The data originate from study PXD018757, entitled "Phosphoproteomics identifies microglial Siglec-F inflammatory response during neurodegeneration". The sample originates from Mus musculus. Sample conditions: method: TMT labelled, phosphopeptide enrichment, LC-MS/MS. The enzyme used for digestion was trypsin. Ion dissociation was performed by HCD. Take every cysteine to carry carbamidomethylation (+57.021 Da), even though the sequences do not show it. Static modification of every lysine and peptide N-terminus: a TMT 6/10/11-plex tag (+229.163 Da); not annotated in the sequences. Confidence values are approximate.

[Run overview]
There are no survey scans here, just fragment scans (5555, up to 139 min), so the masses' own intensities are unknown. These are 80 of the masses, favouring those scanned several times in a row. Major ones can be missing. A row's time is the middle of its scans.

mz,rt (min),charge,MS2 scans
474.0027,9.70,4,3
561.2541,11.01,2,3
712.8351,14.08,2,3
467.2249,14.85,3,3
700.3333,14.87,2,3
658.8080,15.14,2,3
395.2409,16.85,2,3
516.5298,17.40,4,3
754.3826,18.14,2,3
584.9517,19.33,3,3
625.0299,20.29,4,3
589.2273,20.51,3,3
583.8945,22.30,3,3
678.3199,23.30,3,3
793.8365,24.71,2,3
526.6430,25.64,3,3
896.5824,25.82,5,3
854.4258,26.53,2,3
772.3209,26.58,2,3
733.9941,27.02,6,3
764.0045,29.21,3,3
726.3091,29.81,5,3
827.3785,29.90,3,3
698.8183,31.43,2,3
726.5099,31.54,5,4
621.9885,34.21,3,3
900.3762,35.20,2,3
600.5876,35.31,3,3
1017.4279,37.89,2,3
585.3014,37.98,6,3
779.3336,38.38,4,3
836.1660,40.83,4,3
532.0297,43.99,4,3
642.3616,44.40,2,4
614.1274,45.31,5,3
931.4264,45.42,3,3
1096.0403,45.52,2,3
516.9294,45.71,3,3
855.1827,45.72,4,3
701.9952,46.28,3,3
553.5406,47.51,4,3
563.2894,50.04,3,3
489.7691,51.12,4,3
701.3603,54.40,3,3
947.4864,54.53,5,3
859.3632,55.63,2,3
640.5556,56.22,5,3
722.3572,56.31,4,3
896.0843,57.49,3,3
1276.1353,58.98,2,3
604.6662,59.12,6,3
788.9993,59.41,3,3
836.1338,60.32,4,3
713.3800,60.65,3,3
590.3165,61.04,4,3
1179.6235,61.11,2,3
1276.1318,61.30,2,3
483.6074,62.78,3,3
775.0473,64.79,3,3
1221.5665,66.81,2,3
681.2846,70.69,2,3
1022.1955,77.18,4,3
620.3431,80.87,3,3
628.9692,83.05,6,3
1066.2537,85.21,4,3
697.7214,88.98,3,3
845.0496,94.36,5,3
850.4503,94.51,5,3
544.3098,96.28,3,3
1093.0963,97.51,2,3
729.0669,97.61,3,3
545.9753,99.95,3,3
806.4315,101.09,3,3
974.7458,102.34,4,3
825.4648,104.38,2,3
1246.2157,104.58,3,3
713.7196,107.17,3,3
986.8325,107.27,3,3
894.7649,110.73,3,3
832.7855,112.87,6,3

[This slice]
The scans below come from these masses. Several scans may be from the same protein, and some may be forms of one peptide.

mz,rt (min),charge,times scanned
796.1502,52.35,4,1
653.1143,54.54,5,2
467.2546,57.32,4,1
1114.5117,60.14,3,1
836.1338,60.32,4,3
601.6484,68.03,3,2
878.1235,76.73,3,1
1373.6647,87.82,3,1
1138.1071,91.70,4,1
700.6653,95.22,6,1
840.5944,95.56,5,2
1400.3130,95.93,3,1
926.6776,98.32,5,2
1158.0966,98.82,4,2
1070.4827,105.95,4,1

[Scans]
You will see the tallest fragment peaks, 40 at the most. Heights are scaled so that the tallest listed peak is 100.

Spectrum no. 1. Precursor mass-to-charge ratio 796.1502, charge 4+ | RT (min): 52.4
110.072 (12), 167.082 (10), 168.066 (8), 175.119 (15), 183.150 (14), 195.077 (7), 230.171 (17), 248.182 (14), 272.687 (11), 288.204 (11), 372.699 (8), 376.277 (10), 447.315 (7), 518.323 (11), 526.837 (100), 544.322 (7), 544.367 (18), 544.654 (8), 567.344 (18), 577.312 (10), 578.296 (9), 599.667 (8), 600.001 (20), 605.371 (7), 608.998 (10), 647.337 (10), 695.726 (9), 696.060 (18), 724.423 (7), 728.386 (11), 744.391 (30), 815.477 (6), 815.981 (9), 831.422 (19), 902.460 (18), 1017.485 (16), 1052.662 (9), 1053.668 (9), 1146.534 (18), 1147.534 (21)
Assignment: ERPKT(ph)PPSNLS(ph)PIEDASPTEELR
Confidence: 0.85
Protein: Protein piccolo (Pclo, Q9QYX7)
Labelled peaks:
526.837  b5-H3PO4^2
744.391  y6
1147.534  y10 iso1
831.422  y7
902.460  y8
1146.534  y10
230.171  tag ion
1017.485  y9
175.119  y1
288.204  y2
647.337  y5
1053.668  b5-H3PO4 iso1
1052.662  b5-H3PO4
372.699  y6^2
724.423  b9-H3PO4^2

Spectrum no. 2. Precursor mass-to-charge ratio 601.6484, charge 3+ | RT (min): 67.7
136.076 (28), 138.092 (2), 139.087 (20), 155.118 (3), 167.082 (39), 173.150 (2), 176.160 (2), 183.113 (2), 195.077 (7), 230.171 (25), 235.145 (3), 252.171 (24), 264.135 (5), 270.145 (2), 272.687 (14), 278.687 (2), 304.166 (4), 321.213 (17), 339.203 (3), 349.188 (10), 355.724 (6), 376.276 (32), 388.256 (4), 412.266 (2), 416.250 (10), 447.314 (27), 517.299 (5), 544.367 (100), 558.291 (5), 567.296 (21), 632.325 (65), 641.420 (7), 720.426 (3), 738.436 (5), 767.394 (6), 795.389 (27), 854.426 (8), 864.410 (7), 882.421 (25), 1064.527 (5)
Assignment: WTDYSLS(ph)PPAK
Confidence: 0.99
Protein: Rho guanine nucleotide exchange factor 11 (Arhgef11, Q68FM7)
Labelled peaks:
544.367  y3
632.325  b3
376.276  y1
136.076  imm. Y
447.314  y2
795.389  b4
882.421  b5
230.171  tag ion
321.213  y4^2
272.687  y3^2
416.250  b1
854.426  a5
864.410  b5-H2O
641.420  y4
767.394  a4
355.724  y5-H3PO4^2
1064.527  b7-H3PO4
517.299  b2
388.256  a1
412.266  y6-H3PO4^2

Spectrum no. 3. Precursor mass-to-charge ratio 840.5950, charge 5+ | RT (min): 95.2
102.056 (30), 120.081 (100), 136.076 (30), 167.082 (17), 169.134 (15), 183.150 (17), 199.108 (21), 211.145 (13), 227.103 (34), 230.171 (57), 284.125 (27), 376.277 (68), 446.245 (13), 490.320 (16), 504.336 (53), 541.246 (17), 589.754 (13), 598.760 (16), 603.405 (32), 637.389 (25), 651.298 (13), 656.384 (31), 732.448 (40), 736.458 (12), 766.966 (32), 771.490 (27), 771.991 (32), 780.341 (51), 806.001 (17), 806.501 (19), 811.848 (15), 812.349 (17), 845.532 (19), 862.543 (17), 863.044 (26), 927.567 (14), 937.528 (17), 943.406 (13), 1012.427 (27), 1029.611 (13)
Assignment: SSCSEYS(ph)PSIES(ph)DPEGFEIS(ph)PEKIIEVQK
Confidence: 0.65
Not ruled out: SSCSEYS(ph)PS(ph)IESDPEGFEIS(ph)PEKIIEVQK (confidence 0.20)
Same sequence; the site is what is uncertain.
Protein: Protein piccolo (Pclo, Q9QYX7)
Labelled peaks under the best match:
120.081  imm. F
376.277  y1
230.171  tag ion
504.336  y2
780.341  b5
732.448  y4
227.103  int. PE
771.991  y9^2 iso1
603.405  y3
136.076  imm. Y
102.056  imm. E
771.490  y9^2
1012.427  b7-H3PO4
284.125  int. PEG
863.044  y11-H3PO4^2 iso1
199.108  int. PE-CO
845.532  y5
806.501  y10-H3PO4^2 iso1
862.543  y11-H3PO4^2
806.001  y10-H3PO4^2
651.298  b4
943.406  b6

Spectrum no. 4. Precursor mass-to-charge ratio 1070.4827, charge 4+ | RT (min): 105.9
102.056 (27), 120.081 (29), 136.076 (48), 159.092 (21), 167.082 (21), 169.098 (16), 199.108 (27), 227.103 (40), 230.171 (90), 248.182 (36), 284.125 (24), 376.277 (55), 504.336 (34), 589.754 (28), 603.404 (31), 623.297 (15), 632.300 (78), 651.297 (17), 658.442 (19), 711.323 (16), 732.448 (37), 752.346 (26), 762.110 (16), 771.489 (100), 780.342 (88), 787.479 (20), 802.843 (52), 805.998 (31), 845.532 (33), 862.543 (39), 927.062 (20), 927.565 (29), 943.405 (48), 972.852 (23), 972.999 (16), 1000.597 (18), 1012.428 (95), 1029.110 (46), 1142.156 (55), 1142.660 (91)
Assignment: SSCSEYS(ph)PS(ph)IES(ph)DPEGFEIS(ph)PEKIIEVQK
Confidence: 0.95
Protein: Protein piccolo (Pclo, Q9QYX7)
Labelled peaks:
771.489  y9^2
1012.428  b7-H3PO4
1142.660  y16-H3PO4^2 iso1
230.171  tag ion
780.342  b5
376.277  y1
1142.156  y16-H3PO4^2
943.405  b6
136.076  imm. Y
1029.110  y14-H3PO4^2
227.103  int. PE
862.543  y11-H3PO4^2
732.448  y4
504.336  y2
845.532  y5
603.404  y3
805.998  y10-H3PO4^2
927.565  y12-H3PO4^2 iso1
120.081  imm. F
102.056  imm. E
199.108  int. PE-CO
752.346  a5
284.125  int. PEG
927.062  y12-H3PO4^2
658.442  y7^2
1000.597  y13-H3PO4^2
651.297  b4

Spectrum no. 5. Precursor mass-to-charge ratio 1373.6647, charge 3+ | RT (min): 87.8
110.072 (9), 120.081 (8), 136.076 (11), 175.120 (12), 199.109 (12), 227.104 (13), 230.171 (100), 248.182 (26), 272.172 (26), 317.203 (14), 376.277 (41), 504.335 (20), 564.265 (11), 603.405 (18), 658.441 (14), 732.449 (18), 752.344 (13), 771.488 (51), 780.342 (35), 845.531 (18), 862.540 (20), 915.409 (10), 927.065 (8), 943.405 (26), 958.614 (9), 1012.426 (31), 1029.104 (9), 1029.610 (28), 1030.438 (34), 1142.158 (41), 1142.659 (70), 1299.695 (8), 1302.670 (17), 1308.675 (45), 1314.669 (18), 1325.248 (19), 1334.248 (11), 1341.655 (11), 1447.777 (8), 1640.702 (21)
Against scan 4, this peptide measures about 159.93 Da lighter. Recurring here: that scan's b6, y1, y2, y3, y4, y5, y7^2 and y9^2.
Assignment: SSCSEYSPS(ph)IESDPEGFEIS(ph)PEKIIEVQK
Confidence: 0.55
Not ruled out: SSCSEYSPSIES(ph)DPEGFEIS(ph)PEKIIEVQK (confidence 0.35); SSCSEYS(ph)PSIESDPEGFEIS(ph)PEKIIEVQK (confidence 0.10)
Same sequence; the site is what is uncertain.
Protein: Protein piccolo (Pclo, Q9QYX7)
Labelled peaks under the best match:
230.171  tag ion
1142.659  y16-H3PO4^2 iso1
771.488  y9^2
1142.158  y16-H3PO4^2
376.277  y1
780.342  b5
1030.438  b7
1012.426  b7-H2O
943.405  b6
1640.702  b13-H3PO4
862.540  y11-H3PO4^2
504.335  y2
603.405  y3
732.449  y4
845.531  y5
658.441  y7^2
317.203  b1
752.344  a5
227.104  int. PE
199.109  int. PE-CO
564.265  b3
136.076  imm. Y
915.409  a6
1029.104  y14-H3PO4^2
958.614  y6
927.065  y12-H3PO4^2
120.081  imm. F

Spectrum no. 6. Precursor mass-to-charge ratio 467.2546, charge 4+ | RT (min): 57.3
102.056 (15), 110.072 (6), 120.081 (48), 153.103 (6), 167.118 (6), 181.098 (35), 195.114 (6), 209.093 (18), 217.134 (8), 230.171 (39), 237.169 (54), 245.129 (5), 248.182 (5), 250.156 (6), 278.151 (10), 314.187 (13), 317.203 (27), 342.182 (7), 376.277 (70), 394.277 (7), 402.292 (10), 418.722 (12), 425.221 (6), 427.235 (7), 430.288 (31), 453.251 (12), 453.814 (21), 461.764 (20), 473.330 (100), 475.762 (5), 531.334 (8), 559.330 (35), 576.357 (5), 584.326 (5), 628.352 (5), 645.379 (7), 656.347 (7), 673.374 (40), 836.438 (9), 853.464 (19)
Assignment: SLENPT(ph)PPFTPK
Confidence: 0.95
Protein: Rho guanine nucleotide exchange factor 11 (Arhgef11, Q68FM7)
Labelled peaks:
473.330  y2
376.277  y1
237.169  y2^2
120.081  imm. F
673.374  b4
230.171  tag ion
559.330  b3
430.288  b2
317.203  b1
853.464  b6-H3PO4
102.056  imm. E
402.292  a2
531.334  a3
217.134  int. PF-CO
656.347  b4-NH3
645.379  a4
342.182  int. PPF
195.114  int. PP
167.118  int. PP-CO
245.129  int. PF

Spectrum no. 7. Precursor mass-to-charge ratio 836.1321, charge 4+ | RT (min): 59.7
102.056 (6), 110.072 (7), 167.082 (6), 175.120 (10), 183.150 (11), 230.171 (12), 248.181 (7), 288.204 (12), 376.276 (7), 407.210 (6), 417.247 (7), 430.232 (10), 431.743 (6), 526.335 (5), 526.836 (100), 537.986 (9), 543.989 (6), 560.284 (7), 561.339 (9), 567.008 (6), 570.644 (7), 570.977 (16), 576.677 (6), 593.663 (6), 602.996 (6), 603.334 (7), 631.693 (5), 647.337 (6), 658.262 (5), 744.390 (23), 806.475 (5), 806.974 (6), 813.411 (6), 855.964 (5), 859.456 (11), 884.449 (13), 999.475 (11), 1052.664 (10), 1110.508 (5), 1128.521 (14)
Against scan 1, this peptide measures about 159.93 Da heavier. The peaks in common include scan 1's y1, y2, y5 and y6.
Assignment: ERPKT(ph)PPS(ph)NLS(ph)PIEDAS(ph)PTEELR
Confidence: 0.95
Protein: Protein piccolo (Pclo, Q9QYX7)
Labelled peaks:
526.836  b5-H3PO4^2
744.390  y6
1128.521  y10-H3PO4
884.449  y8-H3PO4
230.171  tag ion
288.204  y2
999.475  y9-H3PO4
175.120  y1
1052.664  b5-H3PO4
417.247  y3
102.056  imm. E
647.337  y5
407.210  y7-H3PO4^2

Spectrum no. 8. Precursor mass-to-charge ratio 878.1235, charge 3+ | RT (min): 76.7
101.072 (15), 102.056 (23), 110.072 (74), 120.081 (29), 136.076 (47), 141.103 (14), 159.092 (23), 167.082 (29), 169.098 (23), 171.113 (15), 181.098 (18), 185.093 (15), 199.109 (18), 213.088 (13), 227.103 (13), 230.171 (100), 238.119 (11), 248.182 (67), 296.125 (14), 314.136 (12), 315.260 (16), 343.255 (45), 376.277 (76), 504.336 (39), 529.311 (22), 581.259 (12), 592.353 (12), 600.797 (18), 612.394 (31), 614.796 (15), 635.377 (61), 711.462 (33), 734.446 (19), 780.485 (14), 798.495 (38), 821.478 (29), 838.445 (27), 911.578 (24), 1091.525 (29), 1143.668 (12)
Assignment: LPTAVSLYS(ph)PTDEQSVMQK
Confidence: 0.90
Not ruled out: LPTAVSLYSPT(ph)DEQSVMQK (confidence 0.05)
Same sequence; the site is what is uncertain.
Protein: Protein piccolo (Pclo, Q9QYX7)
Labelled peaks under the best match:
230.171  tag ion
376.277  y1
635.377  y3
136.076  imm. Y
343.255  b1
504.336  y2
798.495  b6
711.462  b5
612.394  b4
821.478  y5
911.578  b7
102.056  imm. E
734.446  y4
199.109  int. PT
181.098  int. PT-H2O
315.260  a1
171.113  int. AV
101.072  imm. Q
296.125  int. PTD-H2O
780.485  b6-H2O
1143.668  b9-H3PO4
314.136  int. PTD

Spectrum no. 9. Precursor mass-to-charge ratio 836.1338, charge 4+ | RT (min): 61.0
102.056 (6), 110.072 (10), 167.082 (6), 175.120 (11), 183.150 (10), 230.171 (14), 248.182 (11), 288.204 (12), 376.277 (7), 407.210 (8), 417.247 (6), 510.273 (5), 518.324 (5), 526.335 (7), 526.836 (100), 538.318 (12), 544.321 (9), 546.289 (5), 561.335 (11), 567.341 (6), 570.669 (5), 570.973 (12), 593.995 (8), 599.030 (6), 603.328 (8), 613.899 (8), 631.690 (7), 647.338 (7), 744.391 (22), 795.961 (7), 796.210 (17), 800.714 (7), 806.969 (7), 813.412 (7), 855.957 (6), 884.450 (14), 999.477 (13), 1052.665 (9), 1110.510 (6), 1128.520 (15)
The same precursor as scan 7. Shared peaks include scan 7's y1, y2, y3, y5 and y6.
Assignment: ERPKT(ph)PPS(ph)NLS(ph)PIEDAS(ph)PTEELR
Confidence: 0.95
Protein: Protein piccolo (Pclo, Q9QYX7)
Labelled peaks:
526.836  b5-H3PO4^2
744.391  y6
1128.520  y10-H3PO4
884.450  y8-H3PO4
230.171  tag ion
999.477  y9-H3PO4
288.204  y2
175.120  y1
1052.665  b5-H3PO4
407.210  y7-H3PO4^2
647.338  y5
102.056  imm. E
417.247  y3
546.289  y4

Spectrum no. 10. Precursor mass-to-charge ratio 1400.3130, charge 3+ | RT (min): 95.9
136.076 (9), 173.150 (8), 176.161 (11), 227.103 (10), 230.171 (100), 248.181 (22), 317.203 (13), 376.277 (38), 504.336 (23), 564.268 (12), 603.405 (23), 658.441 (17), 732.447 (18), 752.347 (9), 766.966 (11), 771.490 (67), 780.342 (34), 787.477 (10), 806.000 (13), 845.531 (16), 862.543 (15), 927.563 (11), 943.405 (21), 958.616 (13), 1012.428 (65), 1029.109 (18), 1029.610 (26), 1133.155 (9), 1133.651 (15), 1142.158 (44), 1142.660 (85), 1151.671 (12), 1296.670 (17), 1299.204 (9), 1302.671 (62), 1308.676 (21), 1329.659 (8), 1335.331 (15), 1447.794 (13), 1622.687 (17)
Against scan 4, the neutral mass is about 79.98 Da lighter. Shared peaks include scan 4's b6, y1, y2, y3, y4, y5, y7^2 and y9^2.
Assignment: SSCSEYS(ph)PS(ph)IESDPEGFEIS(ph)PEKIIEVQK
Confidence: 0.50
Not ruled out: SSCSEYS(ph)PSIES(ph)DPEGFEIS(ph)PEKIIEVQK (confidence 0.45)
Same sequence; the site is what is uncertain.
Protein: Protein piccolo (Pclo, Q9QYX7)
Labelled peaks under the best match:
230.171  tag ion
1142.660  y16-H3PO4^2 iso1
771.490  y9^2
1012.428  b7-H3PO4
1142.158  y16-H3PO4^2
376.277  y1
780.342  b5
1029.610  y14-H3PO4^2 iso1
603.405  y3
504.336  y2
943.405  b6
1029.109  y14-H3PO4^2
732.447  y4
658.441  y7^2
845.531  y5
862.543  y11-H3PO4^2
958.616  y6
317.203  b1
806.000  y10-H3PO4^2
564.268  b3
227.103  int. PE
136.076  imm. Y
752.347  a5

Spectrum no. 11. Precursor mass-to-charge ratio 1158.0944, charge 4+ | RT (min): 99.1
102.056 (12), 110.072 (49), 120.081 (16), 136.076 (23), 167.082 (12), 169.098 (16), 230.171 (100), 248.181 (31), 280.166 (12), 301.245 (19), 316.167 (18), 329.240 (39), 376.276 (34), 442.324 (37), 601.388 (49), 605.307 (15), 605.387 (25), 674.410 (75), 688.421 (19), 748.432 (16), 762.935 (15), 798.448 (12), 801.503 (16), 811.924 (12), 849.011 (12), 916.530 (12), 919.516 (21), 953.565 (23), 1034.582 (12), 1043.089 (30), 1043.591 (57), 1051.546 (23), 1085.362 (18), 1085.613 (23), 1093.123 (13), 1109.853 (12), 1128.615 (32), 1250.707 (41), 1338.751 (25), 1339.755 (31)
Assignment: VLYS(ph)PIS(ph)PLS(ph)PGHALEPAFVPYEKPLPDDISPQK
Confidence: 0.90
Protein: Protein piccolo (Pclo, Q9QYX7)
Labelled peaks:
230.171  tag ion
674.410  b4-H3PO4
1043.591  y14^2 iso1
601.388  y3
110.072  imm. H
329.240  b1
442.324  b2
376.276  y1
1128.615  y8
1339.755  y10 iso1
1043.089  y14^2
605.387  b3
1338.751  y10
1051.546  b7-H3PO4
136.076  imm. Y
688.421  y4
301.245  a1
316.167  int. PAF
120.081  imm. F
169.098  int. PA
801.503  y5
605.307  int. PGHALE
916.530  y6
1034.582  y14-NH3^2
102.056  imm. E

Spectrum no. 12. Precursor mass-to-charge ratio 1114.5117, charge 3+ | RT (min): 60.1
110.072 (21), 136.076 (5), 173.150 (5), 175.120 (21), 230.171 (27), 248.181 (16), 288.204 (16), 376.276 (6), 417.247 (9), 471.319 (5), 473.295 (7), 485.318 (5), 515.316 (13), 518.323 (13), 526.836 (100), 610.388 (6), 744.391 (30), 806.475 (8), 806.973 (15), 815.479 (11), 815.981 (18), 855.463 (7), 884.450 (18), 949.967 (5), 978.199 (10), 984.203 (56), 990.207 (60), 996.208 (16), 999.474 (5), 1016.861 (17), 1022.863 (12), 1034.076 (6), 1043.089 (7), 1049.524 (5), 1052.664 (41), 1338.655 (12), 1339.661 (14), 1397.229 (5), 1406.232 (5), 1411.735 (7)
Same neutral mass as scan 9, in a different charge state. Shared peaks include that scan's y1, y2, y3 and y6.
Assignment: ERPKT(ph)PPS(ph)NLS(ph)PIEDAS(ph)PTEELR
Confidence: 0.90
Protein: Protein piccolo (Pclo, Q9QYX7)
Labelled peaks:
526.836  b5-H3PO4^2
1052.664  b5-H3PO4
744.391  y6
230.171  tag ion
175.120  y1
884.450  y8-H3PO4
288.204  y2
1339.661  y12-H3PO4 iso1
515.316  b2
1338.655  y12-H3PO4
417.247  y3
999.474  y9-H3PO4
485.318  b4^2

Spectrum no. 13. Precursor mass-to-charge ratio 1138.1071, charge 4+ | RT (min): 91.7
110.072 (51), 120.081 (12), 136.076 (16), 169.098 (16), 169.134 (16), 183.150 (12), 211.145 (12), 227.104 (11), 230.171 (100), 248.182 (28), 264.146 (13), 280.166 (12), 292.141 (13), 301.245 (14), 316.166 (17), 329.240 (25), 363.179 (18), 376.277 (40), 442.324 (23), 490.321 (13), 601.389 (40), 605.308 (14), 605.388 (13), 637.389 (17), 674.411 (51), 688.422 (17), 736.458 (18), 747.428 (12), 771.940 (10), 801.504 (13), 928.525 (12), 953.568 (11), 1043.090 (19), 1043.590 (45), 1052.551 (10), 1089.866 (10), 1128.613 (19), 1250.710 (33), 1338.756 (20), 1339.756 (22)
Compared with scan 11, this peptide measures about 79.95 Da lighter. Recurring here: scan 11's b3, y1, y3, y4, y5, y8, y10 and y14^2.
Assignment: VLYS(ph)PIS(ph)PLSPGHALEPAFVPYEKPLPDDISPQK
Confidence: 0.60
Not ruled out: VLYS(ph)PISPLS(ph)PGHALEPAFVPYEKPLPDDISPQK (confidence 0.25); VLYSPIS(ph)PLS(ph)PGHALEPAFVPYEKPLPDDISPQK (confidence 0.05)
Same sequence; the site is what is uncertain.
Protein: Protein piccolo (Pclo, Q9QYX7)
Labelled peaks under the best match:
230.171  tag ion
674.411  b4-H3PO4
110.072  imm. H
1043.590  y14^2 iso1
601.389  y3
376.277  y1
329.240  b1
442.324  b2
1339.756  y10 iso1
1338.756  y10
1043.090  y14^2
1128.613  y8
363.179  int. PGHA
316.166  int. PAF
688.422  y4
169.098  int. PA
136.076  imm. Y
605.308  int. PGHALE
301.245  a1
605.388  b3
801.504  y5
292.141  int. PGH
183.150  int. PI-CO
747.428  int. PYEK
211.145  int. PI
120.081  imm. F
227.104  int. EP

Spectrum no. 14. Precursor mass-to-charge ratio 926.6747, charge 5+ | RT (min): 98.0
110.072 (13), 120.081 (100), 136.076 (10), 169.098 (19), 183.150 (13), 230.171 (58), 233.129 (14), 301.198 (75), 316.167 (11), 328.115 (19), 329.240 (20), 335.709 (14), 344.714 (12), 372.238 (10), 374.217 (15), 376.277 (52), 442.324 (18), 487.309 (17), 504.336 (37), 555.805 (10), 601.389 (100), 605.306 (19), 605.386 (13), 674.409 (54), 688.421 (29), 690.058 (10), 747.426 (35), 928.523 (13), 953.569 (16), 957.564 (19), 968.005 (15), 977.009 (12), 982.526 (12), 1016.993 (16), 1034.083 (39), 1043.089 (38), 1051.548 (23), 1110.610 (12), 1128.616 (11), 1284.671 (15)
The same neutral mass as scan 11, in a different charge state. Shared peaks include that scan's b1, b2, b3, y1, y3, y4, y8 and y14^2.
Assignment: VLYS(ph)PIS(ph)PLS(ph)PGHALEPAFVPYEKPLPDDISPQK
Confidence: 0.80
Not ruled out: VLYS(ph)PIS(ph)PLSPGHALEPAFVPYEKPLPDDIS(ph)PQK (confidence 0.05)
Same sequence; the site is what is uncertain.
Protein: Protein piccolo (Pclo, Q9QYX7)
Labelled peaks under the best match:
120.081  imm. F
601.389  y3
301.198  y3^2
230.171  tag ion
674.409  b4-H3PO4
376.277  y1
1034.083  y14-H2O^2
1043.089  y14^2
504.336  y2
747.426  int. PYEK
688.421  y4
1051.548  b7-H3PO4
329.240  b1
605.306  int. PGHALE
169.098  int. PA
957.564  int. PYEKPL
328.115  int. PDD
442.324  b2
487.309  y2-NH3
1016.993  b16-H3PO4^2
335.709  y4-H2O^2
110.072  imm. H
605.386  b3
982.526  b6
1110.610  y8-H2O
344.714  y4^2
316.167  int. PAF
1128.616  y8
136.076  imm. Y
555.805  y8-H2O^2

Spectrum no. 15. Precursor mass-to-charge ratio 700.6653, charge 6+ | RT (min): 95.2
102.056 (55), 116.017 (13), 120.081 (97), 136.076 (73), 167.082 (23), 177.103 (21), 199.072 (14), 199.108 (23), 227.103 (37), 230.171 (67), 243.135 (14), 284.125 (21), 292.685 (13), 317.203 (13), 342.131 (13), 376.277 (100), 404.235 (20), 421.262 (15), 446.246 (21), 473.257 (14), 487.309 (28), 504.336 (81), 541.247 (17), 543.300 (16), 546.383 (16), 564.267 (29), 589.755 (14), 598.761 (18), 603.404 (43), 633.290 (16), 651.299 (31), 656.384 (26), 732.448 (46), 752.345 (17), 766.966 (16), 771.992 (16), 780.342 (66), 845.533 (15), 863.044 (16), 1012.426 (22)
Against scan 4, the neutral mass is about 79.95 Da lighter. Recurring here: that scan's b4, b5, y1, y2, y3, y4 and y5.
Assignment: SSCSEYS(ph)PSIES(ph)DPEGFEIS(ph)PEKIIEVQK
Confidence: 0.65
Not ruled out: SSCSEYS(ph)PS(ph)IESDPEGFEIS(ph)PEKIIEVQK (confidence 0.15); SSCSEYS(ph)PS(ph)IES(ph)DPEGFEISPEKIIEVQK (confidence 0.05)
Same sequence; the site is what is uncertain.
Protein: Protein piccolo (Pclo, Q9QYX7)
Labelled peaks under the best match:
376.277  y1
120.081  imm. F
504.336  y2
136.076  imm. Y
230.171  tag ion
780.342  b5
102.056  imm. E
732.448  y4
603.404  y3
227.103  int. PE
651.299  b4
564.267  b3
487.309  y2-NH3
199.108  int. PE-CO
1012.426  b7-H3PO4
284.125  int. PEG
404.235  b2
752.345  a5
633.290  b4-H2O
845.533  y5
243.135  int. IE
317.203  b1
342.131  int. DPE

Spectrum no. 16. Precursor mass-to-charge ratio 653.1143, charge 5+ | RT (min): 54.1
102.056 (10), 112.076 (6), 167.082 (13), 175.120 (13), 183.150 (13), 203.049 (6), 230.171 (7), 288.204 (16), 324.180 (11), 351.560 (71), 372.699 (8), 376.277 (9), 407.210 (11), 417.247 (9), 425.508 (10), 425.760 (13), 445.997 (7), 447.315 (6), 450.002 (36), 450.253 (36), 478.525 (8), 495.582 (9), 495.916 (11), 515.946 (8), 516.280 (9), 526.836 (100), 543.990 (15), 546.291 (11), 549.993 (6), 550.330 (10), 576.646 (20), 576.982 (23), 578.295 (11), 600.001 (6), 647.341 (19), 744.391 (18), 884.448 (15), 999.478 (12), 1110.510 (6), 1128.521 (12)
Relative to scan 1, the neutral mass is about 79.96 Da heavier. Recurring here: that scan's y1, y2, y5, y6 and y6^2.
Assignment: ERPKT(ph)PPSNLS(ph)PIEDAS(ph)PTEELR
Confidence: 0.80
Not ruled out: ERPKT(ph)PPS(ph)NLSPIEDAS(ph)PTEELR (confidence 0.15)
Same sequence; the site is what is uncertain.
Protein: Protein piccolo (Pclo, Q9QYX7)
Labelled peaks under the best match:
526.836  b5-H3PO4^2
647.341  y5
744.391  y6
288.204  y2
884.448  y8-H3PO4
175.120  y1
1128.521  y10-H3PO4
999.478  y9-H3PO4
546.291  y4
407.210  y7-H3PO4^2
102.056  imm. E
516.280  b9^3 iso1
417.247  y3
515.946  b9^3
372.699  y6^2
230.171  tag ion

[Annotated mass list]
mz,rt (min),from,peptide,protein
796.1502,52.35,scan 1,ERPKT(ph)PPSNLS(ph)PIEDASPTEELR,Pclo
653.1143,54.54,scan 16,ERPKT(ph)PPSNLS(ph)PIEDAS(ph)PTEELR (site uncertain),Pclo
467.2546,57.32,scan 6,SLENPT(ph)PPFTPK,Arhgef11
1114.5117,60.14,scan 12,ERPKT(ph)PPS(ph)NLS(ph)PIEDAS(ph)PTEELR,Pclo
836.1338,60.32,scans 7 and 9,ERPKT(ph)PPS(ph)NLS(ph)PIEDAS(ph)PTEELR,Pclo
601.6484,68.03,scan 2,WTDYSLS(ph)PPAK,Arhgef11
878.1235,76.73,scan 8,LPTAVSLYS(ph)PTDEQSVMQK (site uncertain),Pclo
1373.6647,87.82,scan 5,SSCSEYSPS(ph)IESDPEGFEIS(ph)PEKIIEVQK (site uncertain),Pclo
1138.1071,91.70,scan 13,VLYS(ph)PIS(ph)PLSPGHALEPAFVPYEKPLPDDISPQK (site uncertain),Pclo
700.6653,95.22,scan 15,SSCSEYS(ph)PSIES(ph)DPEGFEIS(ph)PEKIIEVQK (site uncertain),Pclo
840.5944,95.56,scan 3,SSCSEYS(ph)PSIES(ph)DPEGFEIS(ph)PEKIIEVQK (site uncertain),Pclo
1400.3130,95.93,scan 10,SSCSEYS(ph)PS(ph)IESDPEGFEIS(ph)PEKIIEVQK (site uncertain),Pclo
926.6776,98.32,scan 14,VLYS(ph)PIS(ph)PLS(ph)PGHALEPAFVPYEKPLPDDISPQK (site uncertain),Pclo
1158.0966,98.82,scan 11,VLYS(ph)PIS(ph)PLS(ph)PGHALEPAFVPYEKPLPDDISPQK,Pclo
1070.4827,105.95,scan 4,SSCSEYS(ph)PS(ph)IES(ph)DPEGFEIS(ph)PEKIIEVQK,Pclo

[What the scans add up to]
- Scans 1, 3, 4, 5, 7, 8, 9, 10, 11, 12, 13, 14, 15 and 16: 4 peptides of Protein piccolo (Pclo, Q9QYX7). These scans cover residues 1756-1778, 1789-1817, 1821-1839 and 3552-3585 of its 5068 residues.
- Scans 2 and 6: 2 peptides of Rho guanine nucleotide exchange factor 11 (Arhgef11, Q68FM7). These scans cover residues 693-704 and 1504-1514 of its 1552 residues.